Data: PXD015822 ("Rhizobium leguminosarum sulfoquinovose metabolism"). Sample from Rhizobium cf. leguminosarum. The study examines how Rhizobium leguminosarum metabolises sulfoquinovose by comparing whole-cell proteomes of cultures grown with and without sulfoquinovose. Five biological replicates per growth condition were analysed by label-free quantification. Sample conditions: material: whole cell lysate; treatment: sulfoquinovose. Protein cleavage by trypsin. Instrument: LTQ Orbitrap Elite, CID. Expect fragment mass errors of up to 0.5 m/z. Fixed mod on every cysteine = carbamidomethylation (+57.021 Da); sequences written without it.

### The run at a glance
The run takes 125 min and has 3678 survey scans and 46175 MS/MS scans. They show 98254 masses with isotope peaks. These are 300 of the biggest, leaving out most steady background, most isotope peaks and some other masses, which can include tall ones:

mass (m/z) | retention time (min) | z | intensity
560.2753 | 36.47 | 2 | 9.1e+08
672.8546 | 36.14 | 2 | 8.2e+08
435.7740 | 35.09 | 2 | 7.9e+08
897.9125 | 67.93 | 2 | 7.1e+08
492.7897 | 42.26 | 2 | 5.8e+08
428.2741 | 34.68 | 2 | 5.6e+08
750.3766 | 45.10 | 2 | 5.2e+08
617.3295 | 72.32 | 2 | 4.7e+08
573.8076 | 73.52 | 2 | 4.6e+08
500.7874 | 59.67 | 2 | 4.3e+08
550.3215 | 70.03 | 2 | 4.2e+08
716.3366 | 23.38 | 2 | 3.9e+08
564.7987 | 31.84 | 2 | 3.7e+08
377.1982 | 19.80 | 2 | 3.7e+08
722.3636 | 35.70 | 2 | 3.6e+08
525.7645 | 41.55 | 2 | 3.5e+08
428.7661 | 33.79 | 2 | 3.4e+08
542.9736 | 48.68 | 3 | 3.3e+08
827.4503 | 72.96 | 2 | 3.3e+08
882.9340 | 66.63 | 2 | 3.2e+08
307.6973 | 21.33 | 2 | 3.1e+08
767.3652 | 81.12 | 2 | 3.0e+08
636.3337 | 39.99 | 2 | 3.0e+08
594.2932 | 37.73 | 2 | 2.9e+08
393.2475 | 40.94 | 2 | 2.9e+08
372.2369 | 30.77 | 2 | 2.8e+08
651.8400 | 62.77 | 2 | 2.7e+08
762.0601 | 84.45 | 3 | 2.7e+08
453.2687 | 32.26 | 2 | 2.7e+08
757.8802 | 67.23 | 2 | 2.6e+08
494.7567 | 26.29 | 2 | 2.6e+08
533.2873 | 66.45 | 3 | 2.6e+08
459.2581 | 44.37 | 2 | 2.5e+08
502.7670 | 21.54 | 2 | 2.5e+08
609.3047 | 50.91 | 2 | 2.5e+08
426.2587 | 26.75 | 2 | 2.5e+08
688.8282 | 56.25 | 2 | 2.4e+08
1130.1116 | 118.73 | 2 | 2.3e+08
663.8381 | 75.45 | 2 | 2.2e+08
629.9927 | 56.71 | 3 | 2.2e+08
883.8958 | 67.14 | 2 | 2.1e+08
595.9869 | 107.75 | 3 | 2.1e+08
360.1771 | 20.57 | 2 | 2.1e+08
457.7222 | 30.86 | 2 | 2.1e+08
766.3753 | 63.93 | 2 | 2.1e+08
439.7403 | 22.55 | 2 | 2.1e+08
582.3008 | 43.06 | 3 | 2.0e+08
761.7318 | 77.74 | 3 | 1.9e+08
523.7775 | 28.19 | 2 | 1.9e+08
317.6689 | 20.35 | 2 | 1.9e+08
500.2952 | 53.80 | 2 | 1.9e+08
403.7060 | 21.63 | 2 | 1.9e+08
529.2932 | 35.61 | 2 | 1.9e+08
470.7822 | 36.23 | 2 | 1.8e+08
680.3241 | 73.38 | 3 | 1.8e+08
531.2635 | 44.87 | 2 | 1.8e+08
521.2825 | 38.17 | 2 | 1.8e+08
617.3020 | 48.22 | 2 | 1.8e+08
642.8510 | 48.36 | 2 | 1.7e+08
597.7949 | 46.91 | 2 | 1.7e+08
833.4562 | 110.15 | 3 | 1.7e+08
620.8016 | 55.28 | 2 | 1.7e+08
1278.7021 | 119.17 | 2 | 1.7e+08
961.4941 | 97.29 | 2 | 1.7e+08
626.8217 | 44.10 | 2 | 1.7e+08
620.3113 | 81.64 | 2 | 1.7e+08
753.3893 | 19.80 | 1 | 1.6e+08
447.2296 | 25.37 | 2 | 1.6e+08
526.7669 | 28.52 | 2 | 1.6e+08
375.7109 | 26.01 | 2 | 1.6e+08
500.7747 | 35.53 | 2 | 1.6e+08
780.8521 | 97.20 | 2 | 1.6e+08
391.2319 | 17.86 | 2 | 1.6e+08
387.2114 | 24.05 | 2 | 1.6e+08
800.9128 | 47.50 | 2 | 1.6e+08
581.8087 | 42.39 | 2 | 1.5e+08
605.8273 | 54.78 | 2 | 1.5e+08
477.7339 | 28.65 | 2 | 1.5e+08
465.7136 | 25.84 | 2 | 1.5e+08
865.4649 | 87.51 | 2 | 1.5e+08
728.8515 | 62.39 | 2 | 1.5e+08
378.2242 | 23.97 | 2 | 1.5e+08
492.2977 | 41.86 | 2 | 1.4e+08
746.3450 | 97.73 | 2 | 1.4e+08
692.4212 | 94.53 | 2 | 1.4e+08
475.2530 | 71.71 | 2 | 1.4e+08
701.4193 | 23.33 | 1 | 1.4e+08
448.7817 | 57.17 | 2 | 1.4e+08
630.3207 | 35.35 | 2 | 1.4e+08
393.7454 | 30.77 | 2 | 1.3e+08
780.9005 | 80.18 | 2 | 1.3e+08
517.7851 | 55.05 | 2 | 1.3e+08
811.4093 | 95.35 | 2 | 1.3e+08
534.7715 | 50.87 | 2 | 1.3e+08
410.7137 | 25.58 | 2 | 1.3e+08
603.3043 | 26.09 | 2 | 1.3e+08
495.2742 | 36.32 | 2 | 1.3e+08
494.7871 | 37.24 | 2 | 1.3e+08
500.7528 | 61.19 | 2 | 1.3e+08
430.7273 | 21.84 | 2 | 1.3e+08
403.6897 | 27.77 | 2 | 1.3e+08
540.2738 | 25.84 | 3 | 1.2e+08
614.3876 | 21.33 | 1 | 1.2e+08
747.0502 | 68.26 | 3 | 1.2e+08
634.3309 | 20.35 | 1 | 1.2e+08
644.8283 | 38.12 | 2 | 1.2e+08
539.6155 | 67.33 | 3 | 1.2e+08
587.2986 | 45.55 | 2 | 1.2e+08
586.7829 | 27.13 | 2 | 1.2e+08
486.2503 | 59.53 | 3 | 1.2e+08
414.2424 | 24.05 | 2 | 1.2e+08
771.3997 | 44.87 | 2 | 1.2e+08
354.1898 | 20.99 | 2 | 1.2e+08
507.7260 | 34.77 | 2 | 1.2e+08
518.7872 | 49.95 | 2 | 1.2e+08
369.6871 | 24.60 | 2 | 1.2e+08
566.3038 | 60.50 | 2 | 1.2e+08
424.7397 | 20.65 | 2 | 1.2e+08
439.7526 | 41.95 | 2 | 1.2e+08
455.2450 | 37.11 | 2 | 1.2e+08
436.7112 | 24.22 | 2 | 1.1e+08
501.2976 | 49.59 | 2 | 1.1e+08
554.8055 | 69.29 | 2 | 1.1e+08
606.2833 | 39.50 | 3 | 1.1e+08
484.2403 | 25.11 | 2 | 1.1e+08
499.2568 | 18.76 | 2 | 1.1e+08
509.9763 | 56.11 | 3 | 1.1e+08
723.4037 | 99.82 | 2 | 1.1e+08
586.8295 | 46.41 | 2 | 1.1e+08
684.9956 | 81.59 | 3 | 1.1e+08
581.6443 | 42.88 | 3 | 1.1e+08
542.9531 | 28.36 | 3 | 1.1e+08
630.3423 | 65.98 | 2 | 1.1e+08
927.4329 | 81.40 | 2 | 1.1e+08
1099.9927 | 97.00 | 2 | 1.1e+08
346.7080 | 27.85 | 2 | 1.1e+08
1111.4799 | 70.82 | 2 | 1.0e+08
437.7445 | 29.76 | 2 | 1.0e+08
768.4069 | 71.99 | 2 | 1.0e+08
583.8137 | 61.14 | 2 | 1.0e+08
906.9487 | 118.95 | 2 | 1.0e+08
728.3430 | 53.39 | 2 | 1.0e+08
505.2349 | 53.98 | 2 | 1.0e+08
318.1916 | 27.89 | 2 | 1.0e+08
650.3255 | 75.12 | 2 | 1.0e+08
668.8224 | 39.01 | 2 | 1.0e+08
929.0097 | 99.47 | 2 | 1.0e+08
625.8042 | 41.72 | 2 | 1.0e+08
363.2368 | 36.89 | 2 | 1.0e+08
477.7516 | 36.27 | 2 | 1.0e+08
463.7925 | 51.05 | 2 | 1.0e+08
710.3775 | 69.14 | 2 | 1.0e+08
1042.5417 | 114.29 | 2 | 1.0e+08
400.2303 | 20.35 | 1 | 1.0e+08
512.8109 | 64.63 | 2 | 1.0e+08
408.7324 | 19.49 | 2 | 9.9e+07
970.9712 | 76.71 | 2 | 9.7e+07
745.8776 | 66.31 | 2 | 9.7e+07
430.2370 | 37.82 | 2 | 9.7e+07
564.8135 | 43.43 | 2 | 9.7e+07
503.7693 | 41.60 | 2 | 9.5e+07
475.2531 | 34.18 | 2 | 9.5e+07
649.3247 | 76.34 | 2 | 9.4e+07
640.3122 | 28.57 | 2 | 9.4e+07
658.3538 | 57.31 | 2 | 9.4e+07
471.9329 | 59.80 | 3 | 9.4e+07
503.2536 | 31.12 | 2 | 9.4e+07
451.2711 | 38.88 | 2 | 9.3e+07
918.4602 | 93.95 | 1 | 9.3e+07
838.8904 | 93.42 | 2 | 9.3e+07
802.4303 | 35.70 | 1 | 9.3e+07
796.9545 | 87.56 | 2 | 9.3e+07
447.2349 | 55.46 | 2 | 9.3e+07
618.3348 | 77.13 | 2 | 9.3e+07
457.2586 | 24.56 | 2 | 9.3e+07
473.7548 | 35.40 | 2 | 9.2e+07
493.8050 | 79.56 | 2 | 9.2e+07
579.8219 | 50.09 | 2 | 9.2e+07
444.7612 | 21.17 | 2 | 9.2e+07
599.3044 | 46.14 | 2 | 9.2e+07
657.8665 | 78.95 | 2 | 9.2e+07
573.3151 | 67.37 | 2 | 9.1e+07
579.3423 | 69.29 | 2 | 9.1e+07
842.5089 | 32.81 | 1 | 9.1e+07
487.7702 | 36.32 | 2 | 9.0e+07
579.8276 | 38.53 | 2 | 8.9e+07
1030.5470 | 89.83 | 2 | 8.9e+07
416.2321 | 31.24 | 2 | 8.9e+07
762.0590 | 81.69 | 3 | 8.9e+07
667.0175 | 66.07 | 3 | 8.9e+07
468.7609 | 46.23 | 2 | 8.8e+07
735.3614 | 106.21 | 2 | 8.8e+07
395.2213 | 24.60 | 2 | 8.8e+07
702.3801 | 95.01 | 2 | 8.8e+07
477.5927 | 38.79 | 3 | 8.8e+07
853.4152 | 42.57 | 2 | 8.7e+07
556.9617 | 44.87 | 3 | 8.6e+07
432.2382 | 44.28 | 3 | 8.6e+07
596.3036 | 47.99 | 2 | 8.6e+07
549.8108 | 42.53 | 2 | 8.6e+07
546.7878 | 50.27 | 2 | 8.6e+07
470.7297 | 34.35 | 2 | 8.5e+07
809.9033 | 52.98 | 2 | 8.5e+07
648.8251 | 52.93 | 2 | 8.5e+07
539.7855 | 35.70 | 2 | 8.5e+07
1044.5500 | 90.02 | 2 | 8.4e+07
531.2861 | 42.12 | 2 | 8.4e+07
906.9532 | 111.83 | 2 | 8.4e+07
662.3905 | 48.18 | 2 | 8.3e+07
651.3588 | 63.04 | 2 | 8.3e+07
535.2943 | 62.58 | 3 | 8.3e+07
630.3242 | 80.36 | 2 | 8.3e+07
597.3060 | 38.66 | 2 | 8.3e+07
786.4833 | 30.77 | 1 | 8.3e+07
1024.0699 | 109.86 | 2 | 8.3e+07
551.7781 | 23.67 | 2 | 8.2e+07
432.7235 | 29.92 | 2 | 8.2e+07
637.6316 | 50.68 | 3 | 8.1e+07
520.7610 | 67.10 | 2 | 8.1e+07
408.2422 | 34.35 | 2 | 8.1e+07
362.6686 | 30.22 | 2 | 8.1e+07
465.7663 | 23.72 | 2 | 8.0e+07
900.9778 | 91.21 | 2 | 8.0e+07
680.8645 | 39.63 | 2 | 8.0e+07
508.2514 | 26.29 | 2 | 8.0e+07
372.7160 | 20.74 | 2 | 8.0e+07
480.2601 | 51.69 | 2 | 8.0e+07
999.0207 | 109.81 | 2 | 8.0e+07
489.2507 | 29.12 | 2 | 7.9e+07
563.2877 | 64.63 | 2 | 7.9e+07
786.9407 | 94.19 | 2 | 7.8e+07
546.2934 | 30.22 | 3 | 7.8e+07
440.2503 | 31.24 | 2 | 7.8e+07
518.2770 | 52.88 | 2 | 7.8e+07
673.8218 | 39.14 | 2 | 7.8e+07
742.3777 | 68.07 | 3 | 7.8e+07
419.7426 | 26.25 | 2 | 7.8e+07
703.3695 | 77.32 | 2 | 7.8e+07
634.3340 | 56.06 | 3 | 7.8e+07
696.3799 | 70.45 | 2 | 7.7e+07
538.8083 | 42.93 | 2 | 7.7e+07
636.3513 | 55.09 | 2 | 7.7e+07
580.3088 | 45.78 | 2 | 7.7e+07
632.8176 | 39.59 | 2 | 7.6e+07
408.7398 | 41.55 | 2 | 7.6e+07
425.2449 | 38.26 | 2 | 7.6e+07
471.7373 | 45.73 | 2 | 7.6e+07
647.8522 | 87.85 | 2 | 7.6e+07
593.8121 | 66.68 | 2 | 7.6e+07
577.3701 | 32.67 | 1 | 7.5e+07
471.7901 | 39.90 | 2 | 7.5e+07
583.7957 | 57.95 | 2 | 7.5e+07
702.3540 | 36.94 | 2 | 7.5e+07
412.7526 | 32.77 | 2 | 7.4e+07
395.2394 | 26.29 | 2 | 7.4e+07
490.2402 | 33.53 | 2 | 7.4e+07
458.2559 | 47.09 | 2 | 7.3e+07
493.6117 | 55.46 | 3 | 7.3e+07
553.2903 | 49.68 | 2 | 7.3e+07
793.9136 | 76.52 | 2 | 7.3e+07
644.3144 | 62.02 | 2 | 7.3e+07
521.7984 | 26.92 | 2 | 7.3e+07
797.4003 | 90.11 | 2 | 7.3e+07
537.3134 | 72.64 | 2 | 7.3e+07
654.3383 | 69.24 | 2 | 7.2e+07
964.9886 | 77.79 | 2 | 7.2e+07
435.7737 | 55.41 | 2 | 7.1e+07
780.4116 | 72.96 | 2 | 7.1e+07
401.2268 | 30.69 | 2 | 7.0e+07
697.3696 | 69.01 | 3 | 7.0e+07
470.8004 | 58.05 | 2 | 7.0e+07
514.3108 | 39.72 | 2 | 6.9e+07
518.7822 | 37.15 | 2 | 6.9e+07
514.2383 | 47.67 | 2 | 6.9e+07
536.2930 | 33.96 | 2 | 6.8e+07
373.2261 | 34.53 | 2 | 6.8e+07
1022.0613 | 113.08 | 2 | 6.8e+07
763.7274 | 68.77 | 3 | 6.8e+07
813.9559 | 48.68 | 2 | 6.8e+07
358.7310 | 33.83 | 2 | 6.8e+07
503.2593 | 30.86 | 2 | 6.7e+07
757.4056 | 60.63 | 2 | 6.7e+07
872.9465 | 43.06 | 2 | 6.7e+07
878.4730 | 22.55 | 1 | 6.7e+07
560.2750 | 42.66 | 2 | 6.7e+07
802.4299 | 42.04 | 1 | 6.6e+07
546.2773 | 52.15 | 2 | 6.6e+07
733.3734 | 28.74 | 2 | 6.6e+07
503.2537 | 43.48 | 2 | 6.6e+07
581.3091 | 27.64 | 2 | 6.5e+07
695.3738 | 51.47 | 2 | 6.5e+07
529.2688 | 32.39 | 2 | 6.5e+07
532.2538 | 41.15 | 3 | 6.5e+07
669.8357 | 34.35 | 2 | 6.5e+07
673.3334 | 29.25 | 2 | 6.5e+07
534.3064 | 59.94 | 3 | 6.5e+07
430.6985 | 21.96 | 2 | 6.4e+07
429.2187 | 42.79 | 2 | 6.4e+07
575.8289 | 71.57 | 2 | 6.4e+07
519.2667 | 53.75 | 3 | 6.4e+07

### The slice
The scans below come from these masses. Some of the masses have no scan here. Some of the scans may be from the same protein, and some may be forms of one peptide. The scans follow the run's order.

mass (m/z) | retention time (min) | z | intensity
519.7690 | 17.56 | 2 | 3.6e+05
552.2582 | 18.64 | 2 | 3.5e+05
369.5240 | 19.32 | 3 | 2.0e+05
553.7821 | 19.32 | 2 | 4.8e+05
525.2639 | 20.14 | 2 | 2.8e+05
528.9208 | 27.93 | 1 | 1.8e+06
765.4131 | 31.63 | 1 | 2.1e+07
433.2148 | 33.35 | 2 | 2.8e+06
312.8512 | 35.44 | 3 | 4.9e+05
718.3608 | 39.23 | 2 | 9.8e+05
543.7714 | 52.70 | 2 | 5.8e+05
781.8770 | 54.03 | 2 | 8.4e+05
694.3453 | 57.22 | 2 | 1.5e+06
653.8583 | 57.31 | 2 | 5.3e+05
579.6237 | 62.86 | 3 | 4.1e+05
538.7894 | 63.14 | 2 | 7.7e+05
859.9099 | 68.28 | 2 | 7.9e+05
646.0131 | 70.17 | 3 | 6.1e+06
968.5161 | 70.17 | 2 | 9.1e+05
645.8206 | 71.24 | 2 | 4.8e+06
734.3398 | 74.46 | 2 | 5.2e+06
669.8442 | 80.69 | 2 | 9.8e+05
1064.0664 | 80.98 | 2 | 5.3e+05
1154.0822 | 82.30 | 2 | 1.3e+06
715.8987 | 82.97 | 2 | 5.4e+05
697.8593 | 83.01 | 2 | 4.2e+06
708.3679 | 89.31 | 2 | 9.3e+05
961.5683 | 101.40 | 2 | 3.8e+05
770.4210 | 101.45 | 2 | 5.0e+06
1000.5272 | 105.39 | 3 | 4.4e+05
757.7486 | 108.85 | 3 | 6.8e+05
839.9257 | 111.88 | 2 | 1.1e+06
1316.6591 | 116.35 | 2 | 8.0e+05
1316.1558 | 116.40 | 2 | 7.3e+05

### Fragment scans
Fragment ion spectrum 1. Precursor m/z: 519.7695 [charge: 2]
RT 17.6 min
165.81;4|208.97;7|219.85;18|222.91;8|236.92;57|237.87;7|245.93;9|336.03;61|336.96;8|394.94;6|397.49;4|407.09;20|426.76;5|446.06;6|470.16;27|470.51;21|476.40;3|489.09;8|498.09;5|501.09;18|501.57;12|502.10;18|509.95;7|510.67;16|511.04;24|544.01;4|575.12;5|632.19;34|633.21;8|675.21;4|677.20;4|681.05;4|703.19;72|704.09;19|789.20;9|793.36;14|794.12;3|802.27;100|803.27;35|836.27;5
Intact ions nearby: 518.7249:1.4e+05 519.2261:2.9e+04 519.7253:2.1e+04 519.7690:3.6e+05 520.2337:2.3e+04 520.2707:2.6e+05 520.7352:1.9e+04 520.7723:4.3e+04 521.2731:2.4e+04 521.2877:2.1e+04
Candidate sequences:
1. VHVAGEAEAR (confident, 99%)
Source protein: Peptidase P60 (A4A59_17455, A0A154IIV7, Rhizobium leguminosarum)
Matched peaks:
a2	208.97
b2	236.92
y2	245.93
b3	336.03
b4	407.09
y4	446.06
y9^2	470.16
parent-18^2	510.67
y6	632.19
y6 M+1	633.21
y7	703.19
y7 M+1	704.09
b8	793.36
y8	802.27
y8 M+1	803.27
a9	836.27

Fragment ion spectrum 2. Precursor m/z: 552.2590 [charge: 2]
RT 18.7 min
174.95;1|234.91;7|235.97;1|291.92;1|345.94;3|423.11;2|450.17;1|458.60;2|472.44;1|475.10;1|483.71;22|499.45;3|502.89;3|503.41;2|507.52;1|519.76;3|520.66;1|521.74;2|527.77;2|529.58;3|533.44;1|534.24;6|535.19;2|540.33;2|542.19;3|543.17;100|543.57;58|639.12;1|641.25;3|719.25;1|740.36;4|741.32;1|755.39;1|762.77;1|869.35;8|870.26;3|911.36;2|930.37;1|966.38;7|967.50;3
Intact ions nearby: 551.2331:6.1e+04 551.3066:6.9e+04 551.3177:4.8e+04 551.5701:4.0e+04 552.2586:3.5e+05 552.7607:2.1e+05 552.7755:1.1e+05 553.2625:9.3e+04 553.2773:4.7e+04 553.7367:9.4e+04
Candidate sequences:
1. HPEVTYSDR (fairly confident, 90%)
Source protein: Glycoside hydrolase (A4A59_05565, A0A154I7N7, Rhizobium leguminosarum)
Matched peaks:
y8^2	483.71
parent-18^2	543.17
y5	641.25
y6	740.36
y6 M+1	741.32
y7	869.35
y7 M+1	870.26
y8	966.38
y8 M+1	967.50

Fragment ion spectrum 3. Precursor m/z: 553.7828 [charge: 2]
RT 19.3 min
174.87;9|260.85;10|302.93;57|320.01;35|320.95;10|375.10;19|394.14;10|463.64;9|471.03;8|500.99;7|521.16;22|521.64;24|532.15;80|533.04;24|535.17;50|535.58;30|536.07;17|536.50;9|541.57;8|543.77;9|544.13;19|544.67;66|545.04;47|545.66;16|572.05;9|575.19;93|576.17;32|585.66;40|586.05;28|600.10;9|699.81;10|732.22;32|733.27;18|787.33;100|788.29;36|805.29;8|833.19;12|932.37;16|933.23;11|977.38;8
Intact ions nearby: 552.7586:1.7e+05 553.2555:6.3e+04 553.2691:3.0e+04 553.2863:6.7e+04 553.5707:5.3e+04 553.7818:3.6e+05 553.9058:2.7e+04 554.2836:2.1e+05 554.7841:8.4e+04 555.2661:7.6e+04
Candidate sequences:
1. YRPDAETVR (confident, 98%)
Source protein: Glycoside hydrolase (A4A59_05565, A0A154I7N7, Rhizobium leguminosarum)
Matched peaks:
y1	174.87
b2	320.01
y3	375.10
y7^2	394.14
b4	532.15
b4 M+1	533.04
parent-18^2	544.67
y5	575.19
y5 M+1	576.17
b6	732.22
b6 M+1	733.27
y7	787.33
y7 M+1	788.29
a7	805.29
b7	833.19
b8	932.37
b8 M+1	933.23

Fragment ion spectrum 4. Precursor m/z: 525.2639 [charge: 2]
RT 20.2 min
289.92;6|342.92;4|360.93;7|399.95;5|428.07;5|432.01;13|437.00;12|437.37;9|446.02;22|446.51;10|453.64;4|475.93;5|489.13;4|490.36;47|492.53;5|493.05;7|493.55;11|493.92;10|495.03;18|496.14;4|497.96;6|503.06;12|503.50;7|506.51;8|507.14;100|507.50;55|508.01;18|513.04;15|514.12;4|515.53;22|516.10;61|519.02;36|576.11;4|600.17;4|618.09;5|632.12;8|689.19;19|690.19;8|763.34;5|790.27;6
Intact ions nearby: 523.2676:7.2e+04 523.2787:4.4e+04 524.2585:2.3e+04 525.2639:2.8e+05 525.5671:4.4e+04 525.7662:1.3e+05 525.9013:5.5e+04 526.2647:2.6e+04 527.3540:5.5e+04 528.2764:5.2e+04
Candidate sequences:
1. GTTTGISAADR (confident, 99%)
Source protein: 3,4-dihydroxy-2-butanone 4-phosphate synthase (ribB, A0A7M3DVS2, Rhizobium leguminosarum)
Matched peaks:
y2	289.92
b5-18	399.95
y4	432.01
y9-18^2	437.00
y9^2	446.02
a6	503.06
b6-18	513.04
b6-18 M+1	514.12
parent-18^2	516.10
y5	519.02
b7-18	600.17
b7	618.09
y6	632.12
y7 or b8	689.19
y8	790.27

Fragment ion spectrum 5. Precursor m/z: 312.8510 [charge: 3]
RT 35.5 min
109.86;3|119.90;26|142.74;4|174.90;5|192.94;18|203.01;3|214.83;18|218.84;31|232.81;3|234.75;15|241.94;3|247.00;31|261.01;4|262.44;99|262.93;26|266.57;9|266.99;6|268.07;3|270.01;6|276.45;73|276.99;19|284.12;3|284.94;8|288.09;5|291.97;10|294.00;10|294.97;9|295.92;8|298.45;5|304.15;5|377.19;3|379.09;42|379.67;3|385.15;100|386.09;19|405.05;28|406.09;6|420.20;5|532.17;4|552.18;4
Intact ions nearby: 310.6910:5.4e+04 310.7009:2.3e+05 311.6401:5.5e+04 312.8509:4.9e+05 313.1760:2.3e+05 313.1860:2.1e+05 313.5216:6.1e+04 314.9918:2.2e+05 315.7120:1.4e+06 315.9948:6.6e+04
Candidate sequences:
1. PGHIFPLR (confident, 99%)
Source protein: 3,4-dihydroxy-2-butanone 4-phosphate synthase (ribB, A0A7M3DVS2, Rhizobium leguminosarum)
Matched peaks:
Imm-H	109.86
Imm-F	119.90
y1	174.90
y3^2	192.94
b4^2	203.01
y4^2	266.57
b5^2	276.45
y2	288.09
b3	291.97
y3	385.15
y3 M+1	386.09
b4	405.05
b4 M+1	406.09
y7^2	420.20
y4	532.17
b5	552.18

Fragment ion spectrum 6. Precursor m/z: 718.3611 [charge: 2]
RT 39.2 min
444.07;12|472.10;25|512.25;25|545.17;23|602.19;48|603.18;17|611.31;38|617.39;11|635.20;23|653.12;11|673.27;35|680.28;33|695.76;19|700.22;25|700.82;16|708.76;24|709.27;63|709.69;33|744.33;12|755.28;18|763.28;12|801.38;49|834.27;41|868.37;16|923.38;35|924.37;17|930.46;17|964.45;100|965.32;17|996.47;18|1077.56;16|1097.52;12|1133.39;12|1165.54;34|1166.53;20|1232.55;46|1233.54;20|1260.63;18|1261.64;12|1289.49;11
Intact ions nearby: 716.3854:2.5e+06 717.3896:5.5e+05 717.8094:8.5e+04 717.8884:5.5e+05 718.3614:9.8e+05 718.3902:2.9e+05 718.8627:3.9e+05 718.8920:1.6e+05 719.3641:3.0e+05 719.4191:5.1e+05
Candidate sequences:
1. DVTGVYGAAGGGGAVGK (confident, 99%)
Source protein: DUF1134 domain-containing protein (GGI64_005653, A0A7Z0E4P0, Rhizobium leguminosarum)
Matched peaks:
a5	444.07
b5	472.10
y7	545.17
y8	602.19
y8 M+1	603.18
y15^2	611.31
b6	635.20
y9	673.27
parent-18^2	709.27
y10	744.33
b8	763.28
y11	801.38
b9	834.27
y12	964.45
y12 M+1	965.32
b14	1133.39
b15	1232.55
b15 M+1	1233.54
b16	1289.49

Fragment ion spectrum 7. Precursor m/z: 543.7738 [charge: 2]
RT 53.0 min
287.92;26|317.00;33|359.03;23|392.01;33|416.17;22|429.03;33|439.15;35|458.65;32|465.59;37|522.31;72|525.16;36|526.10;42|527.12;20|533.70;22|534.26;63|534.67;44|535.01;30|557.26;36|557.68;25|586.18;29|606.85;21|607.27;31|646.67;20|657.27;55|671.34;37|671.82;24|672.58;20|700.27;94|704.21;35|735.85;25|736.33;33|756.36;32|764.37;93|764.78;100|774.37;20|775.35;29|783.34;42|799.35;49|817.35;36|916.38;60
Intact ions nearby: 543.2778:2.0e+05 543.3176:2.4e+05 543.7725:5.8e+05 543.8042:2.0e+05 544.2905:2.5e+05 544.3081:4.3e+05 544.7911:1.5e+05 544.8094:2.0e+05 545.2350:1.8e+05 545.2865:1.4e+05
Candidate sequences:
1. VGMVNFTYR (fairly confident, 85%)
Source protein: Oxidoreductase (CUJ84_pRLN1000291, A0A2K9ZC12, Rhizobium leguminosarum)
Matched peaks:
b3	287.92
y3	439.15
y7^2	465.59
parent-18^2	534.67
y4	586.18
y5	700.27
y6	799.35

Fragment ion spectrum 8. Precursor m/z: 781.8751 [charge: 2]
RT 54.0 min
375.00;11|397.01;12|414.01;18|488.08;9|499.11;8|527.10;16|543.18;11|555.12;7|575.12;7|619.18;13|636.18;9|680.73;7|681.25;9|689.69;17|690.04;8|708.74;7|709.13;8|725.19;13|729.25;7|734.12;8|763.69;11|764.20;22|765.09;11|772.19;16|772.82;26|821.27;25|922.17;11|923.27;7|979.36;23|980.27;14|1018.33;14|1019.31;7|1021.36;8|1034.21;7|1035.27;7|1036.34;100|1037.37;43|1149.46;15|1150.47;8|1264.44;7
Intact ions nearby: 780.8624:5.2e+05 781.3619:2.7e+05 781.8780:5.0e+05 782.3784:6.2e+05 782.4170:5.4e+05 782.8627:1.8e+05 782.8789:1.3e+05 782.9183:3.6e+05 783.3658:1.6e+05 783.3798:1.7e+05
Candidate sequences:
1. IANDLGGTSDMLAER (confident, 99%)
Source protein: DUF2333 family protein (A4A59_30865, A0A154IAL0, Rhizobium leguminosarum)
Matched peaks:
y3	375.00
b4-17	397.01
b4	414.01
y4	488.08
a5	499.11
b5	527.10
y11^2	575.12
y5	619.18
y13-18^2	680.73
y13^2	689.69
b8-17 or y14^2	725.19
y6	734.12
parent-18^2	772.82
y7	821.27
y8	922.17
y8 M+1	923.27
y9	979.36
y9 M+1	980.27
y10-18	1018.33
y10	1036.34
y10 M+1	1037.37
y11	1149.46
y11 M+1	1150.47
y12	1264.44

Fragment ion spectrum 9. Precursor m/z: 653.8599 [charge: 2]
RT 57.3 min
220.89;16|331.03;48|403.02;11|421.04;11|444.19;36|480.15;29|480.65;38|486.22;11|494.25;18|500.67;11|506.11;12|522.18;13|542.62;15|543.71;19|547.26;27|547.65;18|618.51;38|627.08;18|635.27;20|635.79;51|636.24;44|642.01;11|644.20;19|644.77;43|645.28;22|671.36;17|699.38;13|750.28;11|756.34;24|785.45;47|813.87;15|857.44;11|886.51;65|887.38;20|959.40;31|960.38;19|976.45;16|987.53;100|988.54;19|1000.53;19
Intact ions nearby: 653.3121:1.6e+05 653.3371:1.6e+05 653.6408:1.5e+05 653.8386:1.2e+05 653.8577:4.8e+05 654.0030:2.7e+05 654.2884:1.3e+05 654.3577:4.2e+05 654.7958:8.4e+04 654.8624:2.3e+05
Candidate sequences:
1. YGVTTNNLLGVR (confident, 99%)
Source protein: FAD-binding protein (GR204_19695, A0A6P0B8F3, Rhizobium leguminosarum)
Matched peaks:
y3	331.03
b4	421.04
y4	444.19
a5 or y9^2	494.25
b5	522.18
y10^2	543.71
b6	636.24
parent-18^2	644.77
y6	671.36
b7	750.28
y7	785.45
y8	886.51
y8 M+1	887.38
b9-17	959.40
b9-17 M+1	960.38
b9	976.45
y9	987.53
y9 M+1	988.54

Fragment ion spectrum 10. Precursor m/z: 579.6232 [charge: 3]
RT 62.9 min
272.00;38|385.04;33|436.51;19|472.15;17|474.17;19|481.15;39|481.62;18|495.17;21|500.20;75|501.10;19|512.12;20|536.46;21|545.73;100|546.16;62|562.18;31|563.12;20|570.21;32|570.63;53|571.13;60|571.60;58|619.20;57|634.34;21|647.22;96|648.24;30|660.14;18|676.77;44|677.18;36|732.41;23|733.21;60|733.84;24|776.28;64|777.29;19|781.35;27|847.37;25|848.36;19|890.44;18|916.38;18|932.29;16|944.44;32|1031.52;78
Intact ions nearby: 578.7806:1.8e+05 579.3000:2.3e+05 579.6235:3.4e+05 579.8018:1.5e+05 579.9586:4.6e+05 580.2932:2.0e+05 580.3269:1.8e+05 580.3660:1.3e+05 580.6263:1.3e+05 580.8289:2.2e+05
Candidate sequences:
1. LREGEASFAEFDLPR (confident, 99%)
Source protein: PhzF family phenazine biosynthesis protein (ELI19_13570, A0ABD7PST2, Rhizobium leguminosarum)
Matched peaks:
y2	272.00
y3	385.04
b9-18^2	472.15
b9^2	481.15
y4	500.20
y4 M+1	501.10
b10^2	545.73
b11^2	619.20
y5	647.22
y5 M+1	648.24
b12^2	676.77
b13^2	733.21
y6	776.28
y6 M+1	777.29
y7	847.37
b8	890.44

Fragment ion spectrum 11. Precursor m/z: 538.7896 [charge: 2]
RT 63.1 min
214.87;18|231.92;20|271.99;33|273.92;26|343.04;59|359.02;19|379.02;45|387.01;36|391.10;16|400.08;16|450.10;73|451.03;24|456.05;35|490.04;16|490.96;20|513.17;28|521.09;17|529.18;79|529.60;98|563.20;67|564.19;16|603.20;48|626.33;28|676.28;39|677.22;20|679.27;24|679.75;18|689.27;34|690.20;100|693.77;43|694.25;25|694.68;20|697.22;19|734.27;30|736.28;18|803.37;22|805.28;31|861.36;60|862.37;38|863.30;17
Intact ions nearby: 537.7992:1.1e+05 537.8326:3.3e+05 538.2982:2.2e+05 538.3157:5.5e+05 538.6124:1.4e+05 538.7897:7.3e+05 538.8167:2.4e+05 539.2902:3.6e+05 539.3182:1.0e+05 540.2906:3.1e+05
Candidate sequences:
1. SDAISFLAPR (confident, 99%)
Source protein: FAD-binding protein (GR204_19695, A0A6P0B8F3, Rhizobium leguminosarum)
Matched peaks:
y2	271.99
b3	273.92
y3	343.04
a4	359.02
b4	387.01
y4	456.05
parent-18^2	529.60
y5	603.20
y6	690.20
b7	734.27
y7	803.37
b8	805.28

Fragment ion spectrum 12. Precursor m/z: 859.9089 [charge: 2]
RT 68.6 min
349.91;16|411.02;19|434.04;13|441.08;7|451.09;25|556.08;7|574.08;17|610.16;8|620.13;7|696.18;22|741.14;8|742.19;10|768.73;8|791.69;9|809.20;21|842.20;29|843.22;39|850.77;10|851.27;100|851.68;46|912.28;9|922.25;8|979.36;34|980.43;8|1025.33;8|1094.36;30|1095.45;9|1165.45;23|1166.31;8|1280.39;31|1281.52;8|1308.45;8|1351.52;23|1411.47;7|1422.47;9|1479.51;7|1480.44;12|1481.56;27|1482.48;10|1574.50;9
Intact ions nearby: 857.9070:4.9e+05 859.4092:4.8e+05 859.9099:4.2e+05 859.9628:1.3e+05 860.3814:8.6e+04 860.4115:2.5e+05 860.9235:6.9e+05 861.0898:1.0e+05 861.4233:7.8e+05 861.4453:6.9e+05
Candidate sequences: none found

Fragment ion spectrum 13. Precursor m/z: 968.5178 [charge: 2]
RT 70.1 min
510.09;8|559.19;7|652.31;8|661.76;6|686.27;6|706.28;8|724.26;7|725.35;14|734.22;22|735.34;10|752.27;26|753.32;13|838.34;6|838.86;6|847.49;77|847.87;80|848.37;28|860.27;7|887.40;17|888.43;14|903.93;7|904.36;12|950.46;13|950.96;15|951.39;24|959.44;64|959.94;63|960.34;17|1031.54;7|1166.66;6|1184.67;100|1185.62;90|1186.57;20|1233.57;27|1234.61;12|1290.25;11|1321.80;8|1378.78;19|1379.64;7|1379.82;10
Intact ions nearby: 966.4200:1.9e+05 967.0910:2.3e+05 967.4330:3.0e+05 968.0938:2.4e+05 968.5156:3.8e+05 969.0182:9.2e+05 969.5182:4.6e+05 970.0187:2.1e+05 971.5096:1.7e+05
Candidate sequences:
1. ELPFAGHPTVGTAVALAER (confident, 99%)
Source protein: PhzF family phenazine biosynthesis protein (ELI19_13570, A0ABD7PST2, Rhizobium leguminosarum)
Matched peaks:
y5	559.19
y13-18^2	652.31
a7	724.26
y15^2 or b15^2	725.35
b7-18	734.22
b7-18 M+1	735.34
b7	752.27
b7 M+1	753.32
y17^2	847.87
y9	887.40
y18^2	904.36
b9	950.46
parent-18^2	959.44
b10-18	1031.54
y12-18	1166.66
y12	1184.67
y12 M+1	1185.62
y13	1321.80
y14	1378.78
y14 M+1	1379.64

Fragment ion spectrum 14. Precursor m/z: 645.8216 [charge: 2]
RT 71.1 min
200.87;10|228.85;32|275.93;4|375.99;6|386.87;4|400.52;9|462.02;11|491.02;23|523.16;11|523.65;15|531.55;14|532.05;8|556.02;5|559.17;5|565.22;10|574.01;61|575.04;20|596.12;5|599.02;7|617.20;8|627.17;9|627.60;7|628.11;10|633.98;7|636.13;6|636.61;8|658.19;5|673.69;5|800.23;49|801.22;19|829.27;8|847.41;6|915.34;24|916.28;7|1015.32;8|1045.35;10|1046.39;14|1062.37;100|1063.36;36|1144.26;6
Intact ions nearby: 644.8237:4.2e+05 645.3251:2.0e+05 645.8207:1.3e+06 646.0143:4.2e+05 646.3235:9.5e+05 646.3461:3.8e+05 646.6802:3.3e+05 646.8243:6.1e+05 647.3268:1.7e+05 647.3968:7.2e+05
Candidate sequences:
1. VEFDPQLWEK (confident, 99%)
Source protein: PhzF family phenazine biosynthesis protein (ELI19_13570, A0ABD7PST2, Rhizobium leguminosarum)
Matched peaks:
a2	200.87
b2	228.85
y2	275.93
b3	375.99
y6^2	400.52
y3	462.02
b4	491.02
y8^2	531.55
y9^2	596.12
parent-18^2	636.61
y6	800.23
y6 M+1	801.22
b7	829.27
y7	915.34
y7 M+1	916.28
b8	1015.32
y8-17	1045.35
y8	1062.37
y8 M+1	1063.36
b9	1144.26

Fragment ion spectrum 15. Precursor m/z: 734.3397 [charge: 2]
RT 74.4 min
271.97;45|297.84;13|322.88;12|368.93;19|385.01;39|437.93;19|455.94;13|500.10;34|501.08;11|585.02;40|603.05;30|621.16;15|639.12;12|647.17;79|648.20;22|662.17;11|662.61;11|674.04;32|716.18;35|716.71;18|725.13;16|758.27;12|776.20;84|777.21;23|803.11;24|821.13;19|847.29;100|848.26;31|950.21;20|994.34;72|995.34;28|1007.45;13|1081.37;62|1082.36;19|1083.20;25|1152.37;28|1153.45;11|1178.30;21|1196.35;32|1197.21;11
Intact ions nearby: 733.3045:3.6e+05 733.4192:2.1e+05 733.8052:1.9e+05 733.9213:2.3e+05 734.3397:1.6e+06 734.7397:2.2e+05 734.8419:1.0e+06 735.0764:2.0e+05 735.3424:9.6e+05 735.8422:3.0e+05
Compared with scan 10, the neutral mass is about 269.18 Da lighter. Shared peaks include scan 10's y2, y3, y4, y5, y6 and y7. Moved by the same mass: scan 10's b8 to 621.16 (b6 here).
Candidate sequences:
1. EGEASFAEFDLPR (confident, 99%)
Source protein: PhzF family phenazine biosynthesis protein (ELI19_13570, A0ABD7PST2, Rhizobium leguminosarum)
Matched peaks:
y2	271.97
b3-18	297.84
b4-18	368.93
y3	385.01
b5-18	455.94
y4	500.10
y4 M+1	501.08
b6-18	603.05
b6	621.16
y5	647.17
y5 M+1	648.20
b7-18	674.04
parent-18^2	725.13
y6-18	758.27
y6	776.20
y6 M+1	777.21
b8-18	803.11
b8	821.13
y7	847.29
y7 M+1	848.26
b9-18	950.21
y8	994.34
y8 M+1	995.34
y9	1081.37
y9 M+1	1082.36
b10	1083.20
y10	1152.37
y10 M+1	1153.45
b11-18	1178.30
b11	1196.35
b11 M+1	1197.21

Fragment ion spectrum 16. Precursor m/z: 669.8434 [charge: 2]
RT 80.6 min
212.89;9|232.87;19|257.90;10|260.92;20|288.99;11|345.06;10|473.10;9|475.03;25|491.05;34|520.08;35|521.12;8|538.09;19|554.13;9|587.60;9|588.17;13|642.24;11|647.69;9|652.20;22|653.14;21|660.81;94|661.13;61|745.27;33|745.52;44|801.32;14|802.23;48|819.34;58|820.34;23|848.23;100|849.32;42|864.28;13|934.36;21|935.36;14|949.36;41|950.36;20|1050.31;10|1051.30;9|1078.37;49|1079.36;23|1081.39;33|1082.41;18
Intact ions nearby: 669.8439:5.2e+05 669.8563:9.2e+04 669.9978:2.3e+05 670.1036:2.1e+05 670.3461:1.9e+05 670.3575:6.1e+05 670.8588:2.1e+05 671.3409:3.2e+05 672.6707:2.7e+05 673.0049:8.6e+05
Candidate sequences:
1. FLETPYLWGGR (confident, 99%)
Source protein: Peptidase P60 (A4A59_17455, A0A154IIV7, Rhizobium leguminosarum)
Matched peaks:
a2	232.87
b2	260.92
y3	288.99
b4-18	473.10
y4	475.03
b4	491.05
y5 or b5	588.17
parent-18^2	660.81
y7	848.23
y7 M+1	849.32
b7	864.28
y8	949.36
y8 M+1	950.36
b8	1050.31
y9	1078.37
y9 M+1	1079.36

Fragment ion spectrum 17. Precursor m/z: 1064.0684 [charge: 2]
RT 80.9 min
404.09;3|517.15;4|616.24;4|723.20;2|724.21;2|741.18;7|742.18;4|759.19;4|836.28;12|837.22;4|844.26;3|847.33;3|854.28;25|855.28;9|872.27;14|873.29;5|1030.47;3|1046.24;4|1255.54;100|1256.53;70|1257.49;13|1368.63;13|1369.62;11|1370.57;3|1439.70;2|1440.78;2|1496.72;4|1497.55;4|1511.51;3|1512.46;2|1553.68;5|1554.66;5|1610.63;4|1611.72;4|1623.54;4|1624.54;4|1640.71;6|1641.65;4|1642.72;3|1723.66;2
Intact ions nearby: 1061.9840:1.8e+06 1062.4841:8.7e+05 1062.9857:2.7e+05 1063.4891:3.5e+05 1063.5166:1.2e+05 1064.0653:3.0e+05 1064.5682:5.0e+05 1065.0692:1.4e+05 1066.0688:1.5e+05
Candidate sequences:
1. GAGTSLSGGAIPQEDAVVLGLSK (fairly confident, 90%)
Source protein: FAD-binding protein (GR204_19695, A0A6P0B8F3, Rhizobium leguminosarum)
Matched peaks:
y4	404.09
y5	517.15
y6	616.24
b10-18	741.18
b10	759.19
a11	844.26
b11-18	854.28
b11-18 M+1	855.28
b11	872.27
b11 M+1	873.29
y10	1030.47
y12	1255.54
y12 M+1	1256.53
y13	1368.63
y13 M+1	1369.62
y14	1439.70
y14 M+1	1440.78
y15	1496.72
y15 M+1	1497.55
b17	1511.51
b17 M+1	1512.46
y16	1553.68
y16 M+1	1554.66
b18	1610.63
b18 M+1	1611.72
y17	1640.71
y17 M+1	1641.65
b19	1723.66

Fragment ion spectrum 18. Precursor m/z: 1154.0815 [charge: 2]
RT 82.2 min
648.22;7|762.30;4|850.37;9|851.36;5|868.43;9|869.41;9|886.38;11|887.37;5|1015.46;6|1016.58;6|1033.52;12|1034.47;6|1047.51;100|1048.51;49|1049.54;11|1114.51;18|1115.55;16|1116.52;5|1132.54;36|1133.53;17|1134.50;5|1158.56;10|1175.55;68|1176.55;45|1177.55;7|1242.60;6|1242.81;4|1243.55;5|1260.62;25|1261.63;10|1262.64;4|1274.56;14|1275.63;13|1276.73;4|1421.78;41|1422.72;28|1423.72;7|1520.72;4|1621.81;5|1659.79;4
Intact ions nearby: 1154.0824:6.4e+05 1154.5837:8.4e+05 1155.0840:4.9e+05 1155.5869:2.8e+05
Candidate sequences:
1. EINLSETVFVQPSTNPAYAAR (tentative, 60%)
2. ELNLSETVFVQPSTNPAYAAR (doubtful, 30%)
These differ only by I and L, which have the same mass.
Source protein: PhzF family phenazine biosynthesis protein (ELI19_13570, A0ABD7PST2, Rhizobium leguminosarum)
Matched peaks (top candidate):
y6	648.22
y7	762.30
b8-18	868.43
b8-17	869.41
b8	886.38
b8 M+1	887.37
b9-18	1015.46
b9	1033.52
b9 M+1	1034.47
y10	1047.51
y10 M+1	1048.51
b10-18	1114.51
b10	1132.54
b10 M+1	1133.53
y11-17	1158.56
y11	1175.55
y11 M+1	1176.55
b11-18	1242.60
b11	1260.62
b11 M+1	1261.63
y12	1274.56
y12 M+1	1275.63
y13	1421.78
y13 M+1	1422.72
y14	1520.72
y15	1621.81
b15	1659.79

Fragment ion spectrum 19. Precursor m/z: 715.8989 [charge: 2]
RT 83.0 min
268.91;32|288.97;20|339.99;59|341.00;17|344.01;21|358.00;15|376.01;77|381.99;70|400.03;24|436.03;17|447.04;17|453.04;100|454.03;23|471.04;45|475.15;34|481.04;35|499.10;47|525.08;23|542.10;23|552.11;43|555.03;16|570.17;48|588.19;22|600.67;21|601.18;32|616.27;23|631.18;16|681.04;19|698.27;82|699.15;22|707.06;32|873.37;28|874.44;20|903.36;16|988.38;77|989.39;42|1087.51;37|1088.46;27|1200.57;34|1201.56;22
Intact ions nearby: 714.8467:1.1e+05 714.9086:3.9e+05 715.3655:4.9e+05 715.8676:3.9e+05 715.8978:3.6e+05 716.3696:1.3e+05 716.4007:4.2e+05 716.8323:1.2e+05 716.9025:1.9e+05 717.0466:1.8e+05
Candidate sequences:
1. MVLVDGTVIELGGK (fairly confident, 90%)
Source protein: FAD-binding protein (GR204_19695, A0A6P0B8F3, Rhizobium leguminosarum)
Matched peaks:
b3	344.01
y7^2	358.00
y12^2	601.18
y6	616.27
b7-18 or y7-17	698.27
parent-18^2	707.06
y9	873.37
y10	988.38
y10 M+1	989.39
y11	1087.51
y11 M+1	1088.46
y12	1200.57
y12 M+1	1201.56

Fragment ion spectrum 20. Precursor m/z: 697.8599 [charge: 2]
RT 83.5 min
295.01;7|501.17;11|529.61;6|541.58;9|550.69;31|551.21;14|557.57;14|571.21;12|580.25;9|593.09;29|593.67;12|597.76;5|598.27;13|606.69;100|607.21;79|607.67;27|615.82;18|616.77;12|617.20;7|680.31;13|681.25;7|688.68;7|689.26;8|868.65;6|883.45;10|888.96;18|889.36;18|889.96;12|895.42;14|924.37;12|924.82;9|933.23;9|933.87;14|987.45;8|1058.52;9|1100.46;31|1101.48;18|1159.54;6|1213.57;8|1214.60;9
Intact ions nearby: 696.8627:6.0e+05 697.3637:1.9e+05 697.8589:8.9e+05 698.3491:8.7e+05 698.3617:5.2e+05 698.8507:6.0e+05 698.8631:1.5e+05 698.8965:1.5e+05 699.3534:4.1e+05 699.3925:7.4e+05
Candidate sequences: unknown

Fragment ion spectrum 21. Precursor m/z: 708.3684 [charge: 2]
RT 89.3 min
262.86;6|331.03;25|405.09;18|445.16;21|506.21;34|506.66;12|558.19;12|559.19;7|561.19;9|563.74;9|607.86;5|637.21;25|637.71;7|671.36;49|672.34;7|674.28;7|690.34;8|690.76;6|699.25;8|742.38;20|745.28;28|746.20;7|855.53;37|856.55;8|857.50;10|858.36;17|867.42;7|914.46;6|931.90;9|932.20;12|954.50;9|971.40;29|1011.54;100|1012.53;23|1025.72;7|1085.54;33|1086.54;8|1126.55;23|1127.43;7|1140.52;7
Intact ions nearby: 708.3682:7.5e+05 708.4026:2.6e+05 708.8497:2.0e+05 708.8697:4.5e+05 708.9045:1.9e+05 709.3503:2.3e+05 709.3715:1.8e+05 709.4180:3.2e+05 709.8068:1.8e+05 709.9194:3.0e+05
Candidate sequences:
1. AAFDPGWILNPSK (tentative, 50%)
2. AAFDPGWLLNPSK (tentative, 50%)
These differ only by I and L, which have the same mass.
Source protein: FAD-binding protein (GR204_19695, A0A6P0B8F3, Rhizobium leguminosarum)
Matched peaks (top candidate):
y3	331.03
b4	405.09
y4	445.16
y9^2	506.21
y5	558.19
b6	559.19
y10^2	563.74
y11^2	637.21
y6	671.36
y6 M+1	672.34
parent-18^2	699.25
b7	745.28
b7 M+1	746.20
y7	857.50
b8	858.36
y8	914.46
b9	971.40
y9	1011.54
y9 M+1	1012.53
b10	1085.54
b10 M+1	1086.54
y10	1126.55
y10 M+1	1127.43

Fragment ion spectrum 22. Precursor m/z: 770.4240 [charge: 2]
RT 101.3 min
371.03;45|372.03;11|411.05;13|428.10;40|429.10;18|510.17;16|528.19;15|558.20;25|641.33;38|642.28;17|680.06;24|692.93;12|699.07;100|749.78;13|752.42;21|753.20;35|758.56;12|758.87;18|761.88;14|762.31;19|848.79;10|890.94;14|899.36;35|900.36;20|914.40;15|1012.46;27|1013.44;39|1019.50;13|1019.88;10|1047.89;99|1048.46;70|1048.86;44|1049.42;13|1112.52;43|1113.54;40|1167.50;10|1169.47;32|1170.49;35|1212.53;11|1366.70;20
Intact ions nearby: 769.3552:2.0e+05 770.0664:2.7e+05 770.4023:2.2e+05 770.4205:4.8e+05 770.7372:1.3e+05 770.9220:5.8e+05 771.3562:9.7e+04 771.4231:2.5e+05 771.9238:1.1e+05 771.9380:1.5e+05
Candidate sequences:
1. DLVTVLEENVGPVR (confident, 99%)
Source protein: PhzF family phenazine biosynthesis protein (ELI19_13570, A0ABD7PST2, Rhizobium leguminosarum)
Matched peaks:
y3	371.03
y3 M+1	372.03
b4-18	411.05
y4	428.10
b4	429.10
b5-18 or y5-17	510.17
b5	528.19
y6 or b6	641.33
b7-18 or y7-18	752.42
parent-17^2	762.31
y8	899.36
y8 M+1	900.36
y9	1012.46
b9	1013.44
b10	1112.52
b11	1169.47
y11	1212.53

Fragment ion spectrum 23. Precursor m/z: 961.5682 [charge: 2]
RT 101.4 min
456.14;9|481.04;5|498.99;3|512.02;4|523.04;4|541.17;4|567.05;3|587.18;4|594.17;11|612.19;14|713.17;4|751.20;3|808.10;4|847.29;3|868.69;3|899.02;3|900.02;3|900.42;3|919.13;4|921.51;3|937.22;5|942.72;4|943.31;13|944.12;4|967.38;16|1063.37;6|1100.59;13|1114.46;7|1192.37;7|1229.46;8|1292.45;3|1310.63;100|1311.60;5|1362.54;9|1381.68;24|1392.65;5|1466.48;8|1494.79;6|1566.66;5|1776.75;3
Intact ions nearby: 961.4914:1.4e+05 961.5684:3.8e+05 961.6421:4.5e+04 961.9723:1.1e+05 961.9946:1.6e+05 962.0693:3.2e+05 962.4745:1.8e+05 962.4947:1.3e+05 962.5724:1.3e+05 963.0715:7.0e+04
Candidate sequences:
1. ALATALAPLPLSVTVVETR (fairly confident, 90%)
Source protein: Xanthine dehydrogenase accessory protein XdhC (A4U53_02735, A0A179BS81, Rhizobium leguminosarum)
Matched peaks:
b6	541.17
b7-18	594.17
b7	612.19
y10	1100.59
y12	1310.63
y12 M+1	1311.60
y13	1381.68
y14	1494.79

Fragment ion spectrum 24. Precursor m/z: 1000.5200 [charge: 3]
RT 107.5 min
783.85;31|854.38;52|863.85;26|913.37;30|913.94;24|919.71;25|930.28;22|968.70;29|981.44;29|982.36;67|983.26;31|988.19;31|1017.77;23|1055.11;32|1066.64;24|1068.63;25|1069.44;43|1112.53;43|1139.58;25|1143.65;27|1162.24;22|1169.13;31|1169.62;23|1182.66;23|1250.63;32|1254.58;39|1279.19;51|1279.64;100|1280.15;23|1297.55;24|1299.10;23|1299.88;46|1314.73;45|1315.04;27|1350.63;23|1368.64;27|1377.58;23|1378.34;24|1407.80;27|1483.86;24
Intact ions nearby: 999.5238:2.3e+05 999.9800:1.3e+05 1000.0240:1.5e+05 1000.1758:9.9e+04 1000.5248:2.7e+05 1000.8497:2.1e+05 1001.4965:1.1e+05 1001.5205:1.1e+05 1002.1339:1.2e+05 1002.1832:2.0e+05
Candidate sequences:
1. ALDAAGYDLLGLVCGHEGQLGIVTEATVR selected as M+1 (fairly confident, 90%)
Source protein: FAD-binding protein (GR204_19695, A0A6P0B8F3, Rhizobium leguminosarum)
Matched peaks:
y15^2	783.85
y16^2	863.85
y17^2	913.37
y20^2	1055.11
b22^2	1112.53
b23^2	1162.24
y22^2	1169.13
y23^2	1250.63
y24^2	1279.64
y25^2	1314.73
y26^2	1350.63
y27^2	1407.80

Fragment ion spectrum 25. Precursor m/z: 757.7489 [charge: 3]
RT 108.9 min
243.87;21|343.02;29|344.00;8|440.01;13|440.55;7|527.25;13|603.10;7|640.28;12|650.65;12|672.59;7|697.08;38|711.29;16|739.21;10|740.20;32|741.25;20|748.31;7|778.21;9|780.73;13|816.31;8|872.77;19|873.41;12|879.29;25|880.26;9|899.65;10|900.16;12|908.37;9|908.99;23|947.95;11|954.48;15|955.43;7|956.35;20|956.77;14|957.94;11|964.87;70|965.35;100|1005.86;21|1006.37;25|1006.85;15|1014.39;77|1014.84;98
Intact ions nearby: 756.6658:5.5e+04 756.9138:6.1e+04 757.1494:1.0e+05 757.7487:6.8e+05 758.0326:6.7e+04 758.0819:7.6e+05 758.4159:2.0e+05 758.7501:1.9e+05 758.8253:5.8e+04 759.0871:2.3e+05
Candidate sequences:
1. HAVNENLTPDLLNEALALVPK (confident, 99%)
Source protein: Carbohydrate kinase (A4U53_18650, A0A179BUL8, Rhizobium leguminosarum)
Matched peaks:
y2	243.87
y3	343.02
b8^2	440.01
y5	527.25
b11^2	603.10
y6	640.28
y13^2	697.08
y7	711.29
b7	778.21
b14^2	780.73
b15^2	816.31
b16^2	872.77
b8	879.29
b8 M+1	880.26
b17^2	908.37
y9	954.48
y9 M+1	955.43
b18^2	965.35
b19^2	1014.84

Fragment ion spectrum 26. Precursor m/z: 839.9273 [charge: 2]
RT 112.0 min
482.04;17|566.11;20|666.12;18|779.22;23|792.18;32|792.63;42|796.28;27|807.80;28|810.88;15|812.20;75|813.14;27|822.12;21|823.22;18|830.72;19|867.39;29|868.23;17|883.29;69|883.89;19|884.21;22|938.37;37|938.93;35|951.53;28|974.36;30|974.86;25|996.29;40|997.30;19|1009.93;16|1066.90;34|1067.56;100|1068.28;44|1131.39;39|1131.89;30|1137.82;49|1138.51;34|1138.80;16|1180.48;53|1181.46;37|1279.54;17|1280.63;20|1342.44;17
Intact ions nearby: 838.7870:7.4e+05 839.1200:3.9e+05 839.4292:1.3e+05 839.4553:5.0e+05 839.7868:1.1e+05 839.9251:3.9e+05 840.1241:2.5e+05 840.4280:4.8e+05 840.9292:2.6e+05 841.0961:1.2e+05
Candidate sequences:
1. DGNLVIALADMDLYR (confident, 99%)
Source protein: Carbohydrate kinase (A4U53_18650, A0A179BUL8, Rhizobium leguminosarum)
Matched peaks:
b5-17	482.04
y4	566.11
b7-17	666.12
b8-17	779.22
b8	796.28
y6	812.20
y6 M+1	813.14
parent-18^2	830.72
b9	867.39
b9 M+1	868.23
y7	883.29
y8	996.29
y8 M+1	997.30
y9	1067.56
y10	1180.48
y10 M+1	1181.46
y11	1279.54

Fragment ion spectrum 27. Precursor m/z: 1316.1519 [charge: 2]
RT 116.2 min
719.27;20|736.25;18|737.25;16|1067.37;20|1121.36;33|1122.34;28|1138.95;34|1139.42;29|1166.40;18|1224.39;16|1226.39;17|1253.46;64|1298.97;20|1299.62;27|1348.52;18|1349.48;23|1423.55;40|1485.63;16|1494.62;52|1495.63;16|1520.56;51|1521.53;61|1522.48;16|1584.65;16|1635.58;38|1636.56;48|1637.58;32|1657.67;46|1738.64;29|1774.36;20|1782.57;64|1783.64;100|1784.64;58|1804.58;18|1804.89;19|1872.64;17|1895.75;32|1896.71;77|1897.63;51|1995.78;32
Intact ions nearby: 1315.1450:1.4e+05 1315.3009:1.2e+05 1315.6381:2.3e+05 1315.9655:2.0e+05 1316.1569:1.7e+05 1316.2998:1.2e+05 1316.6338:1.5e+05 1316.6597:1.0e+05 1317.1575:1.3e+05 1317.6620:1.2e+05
Candidate sequences:
1. LAGNPLAVIFDGDNLSDEAMQAITR (fairly confident, 90%)
Source protein: PhzF family phenazine biosynthesis protein (ELI19_13570, A0ABD7PST2, Rhizobium leguminosarum)
Matched peaks:
y6 or b8-17	719.27
b8	736.25
y10	1121.36
y10 M+1	1122.34
y21^2	1138.95
y23^2	1224.39
y12	1348.52
y14	1520.56
y14 M+1	1521.53
y15	1635.58
y16	1782.57
y17	1895.75

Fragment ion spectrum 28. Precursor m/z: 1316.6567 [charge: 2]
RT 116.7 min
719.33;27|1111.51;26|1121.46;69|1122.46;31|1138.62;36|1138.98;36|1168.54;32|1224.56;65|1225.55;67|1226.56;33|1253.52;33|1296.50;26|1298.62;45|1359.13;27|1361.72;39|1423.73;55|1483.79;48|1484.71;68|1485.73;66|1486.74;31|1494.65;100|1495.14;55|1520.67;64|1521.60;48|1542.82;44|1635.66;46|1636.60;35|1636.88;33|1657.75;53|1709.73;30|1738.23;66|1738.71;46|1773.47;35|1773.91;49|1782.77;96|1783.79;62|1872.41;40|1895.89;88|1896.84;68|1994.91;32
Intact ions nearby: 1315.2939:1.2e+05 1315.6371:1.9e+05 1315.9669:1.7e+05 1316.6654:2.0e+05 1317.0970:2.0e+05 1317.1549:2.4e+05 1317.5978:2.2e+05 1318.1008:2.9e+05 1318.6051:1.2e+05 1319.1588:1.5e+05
Candidate sequences:
1. LAGNPLAVIFDGDNLSDEAMQAITR selected as M+1 (tentative, 50%)
2. LAGNPLAVIFDGDDLSDEAMQAITR (tentative, 40%)
Another sequence also explains some of the peaks.
Source protein: PhzF family phenazine biosynthesis protein (ELI19_13570, A0ABD7PST2, Rhizobium leguminosarum), if the peptide is right
Matched peaks (top candidate):
y6	719.33
b11	1111.51
y10	1121.46
y10 M+1	1122.46
y21^2	1138.62
b12	1168.54
y23^2	1224.56
y14	1520.67
y14 M+1	1521.60
y15	1635.66
y15 M+1	1636.60
y16	1782.77
y16 M+1	1783.79
y17	1895.89
y17 M+1	1896.84
y18	1994.91

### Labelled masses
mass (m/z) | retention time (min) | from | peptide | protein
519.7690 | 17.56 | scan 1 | VHVAGEAEAR | Peptidase P60 (A0A154IIV7)
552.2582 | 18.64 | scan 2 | HPEVTYSDR | Glycoside hydrolase (A0A154I7N7)
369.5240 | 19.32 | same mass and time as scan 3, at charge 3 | YRPDAETVR | Glycoside hydrolase (A0A154I7N7)
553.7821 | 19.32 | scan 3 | YRPDAETVR | Glycoside hydrolase (A0A154I7N7)
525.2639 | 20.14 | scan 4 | GTTTGISAADR | ribB
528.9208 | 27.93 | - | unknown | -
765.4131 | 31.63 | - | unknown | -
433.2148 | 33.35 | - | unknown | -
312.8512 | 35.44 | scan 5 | PGHIFPLR | ribB
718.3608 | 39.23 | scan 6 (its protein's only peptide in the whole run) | DVTGVYGAAGGGGAVGK | DUF1134 domain-containing protein (A0A7Z0E4P0) (rests on one peptide)
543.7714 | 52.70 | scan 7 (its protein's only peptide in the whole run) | VGMVNFTYR | Oxidoreductase (A0A2K9ZC12) (rests on one peptide)
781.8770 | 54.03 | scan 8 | IANDLGGTSDMLAER | DUF2333 family protein (A0A154IAL0)
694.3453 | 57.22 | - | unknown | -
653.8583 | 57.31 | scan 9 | YGVTTNNLLGVR | FAD-binding protein (A0A6P0B8F3)
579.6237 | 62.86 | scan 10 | LREGEASFAEFDLPR | PhzF family phenazine biosynthesis protein (A0ABD7PST2)
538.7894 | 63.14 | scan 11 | SDAISFLAPR | FAD-binding protein (A0A6P0B8F3)
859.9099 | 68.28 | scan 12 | unknown | -
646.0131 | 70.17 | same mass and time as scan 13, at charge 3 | ELPFAGHPTVGTAVALAER | PhzF family phenazine biosynthesis protein (A0ABD7PST2)
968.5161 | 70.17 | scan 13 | ELPFAGHPTVGTAVALAER | PhzF family phenazine biosynthesis protein (A0ABD7PST2)
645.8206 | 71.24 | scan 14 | VEFDPQLWEK | PhzF family phenazine biosynthesis protein (A0ABD7PST2)
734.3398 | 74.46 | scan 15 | EGEASFAEFDLPR | PhzF family phenazine biosynthesis protein (A0ABD7PST2)
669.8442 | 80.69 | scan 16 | FLETPYLWGGR | Peptidase P60 (A0A154IIV7)
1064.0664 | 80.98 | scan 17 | GAGTSLSGGAIPQEDAVVLGLSK | FAD-binding protein (A0A6P0B8F3)
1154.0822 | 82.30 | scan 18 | EINLSETVFVQPSTNPAYAAR (I or L uncertain) | PhzF family phenazine biosynthesis protein (A0ABD7PST2)
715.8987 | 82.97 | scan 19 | MVLVDGTVIELGGK | FAD-binding protein (A0A6P0B8F3)
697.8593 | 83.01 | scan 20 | unknown | -
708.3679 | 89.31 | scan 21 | AAFDPGWILNPSK (I or L uncertain) | FAD-binding protein (A0A6P0B8F3)
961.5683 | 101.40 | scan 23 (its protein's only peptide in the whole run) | ALATALAPLPLSVTVVETR | Xanthine dehydrogenase accessory protein XdhC (A0A179BS81) (rests on one peptide)
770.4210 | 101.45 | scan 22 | DLVTVLEENVGPVR | PhzF family phenazine biosynthesis protein (A0ABD7PST2)
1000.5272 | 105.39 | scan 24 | ALDAAGYDLLGLVCGHEGQLGIVTEATVR selected as M+1 | FAD-binding protein (A0A6P0B8F3)
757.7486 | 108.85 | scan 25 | HAVNENLTPDLLNEALALVPK | Carbohydrate kinase (A0A179BUL8)
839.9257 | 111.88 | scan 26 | DGNLVIALADMDLYR | Carbohydrate kinase (A0A179BUL8)
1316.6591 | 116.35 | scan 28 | LAGNPLAVIFDGDNLSDEAMQAITR selected as M+1 (only a guess) | PhzF family phenazine biosynthesis protein (A0ABD7PST2), if the peptide is right
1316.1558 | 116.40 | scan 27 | LAGNPLAVIFDGDNLSDEAMQAITR | PhzF family phenazine biosynthesis protein (A0ABD7PST2)

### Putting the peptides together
- Scans 1 and 16: 2 peptides of Peptidase P60 (A4A59_17455, A0A154IIV7, Rhizobium leguminosarum). These scans cover residues 130-139 and 175-185 of its 285 residues.
- Scans 2 and 3: 2 peptides of Glycoside hydrolase (A4A59_05565, A0A154I7N7, Rhizobium leguminosarum). These scans cover residues 156-164 and 212-220 of its 265 residues.
- Scans 4 and 5: 2 peptides of 3,4-dihydroxy-2-butanone 4-phosphate synthase (ribB, A0A7M3DVS2, Rhizobium leguminosarum). These scans cover residues 94-104 and 124-131 of its 211 residues.
- Scans 9, 11, 17, 19, 21 and 24: 6 peptides of FAD-binding protein (GR204_19695, A0A6P0B8F3, Rhizobium leguminosarum). These scans cover residues 2-11, 86-108, 172-226 and 457-469 of its 479 residues.
- Scans 10, 13, 14, 15, 18, 22 and 27: 7 peptides of PhzF family phenazine biosynthesis protein (ELI19_13570, A0ABD7PST2, Rhizobium leguminosarum). These scans cover residues 16-61, 70-88, 96-109, 114-128 and 183-192 of its 303 residues. Scan 28 may belong here too.
- Scans 25 and 26: 2 peptides of Carbohydrate kinase (A4U53_18650, A0A179BUL8, Rhizobium leguminosarum). These scans cover residues 101-115 and 289-309 of its 314 residues.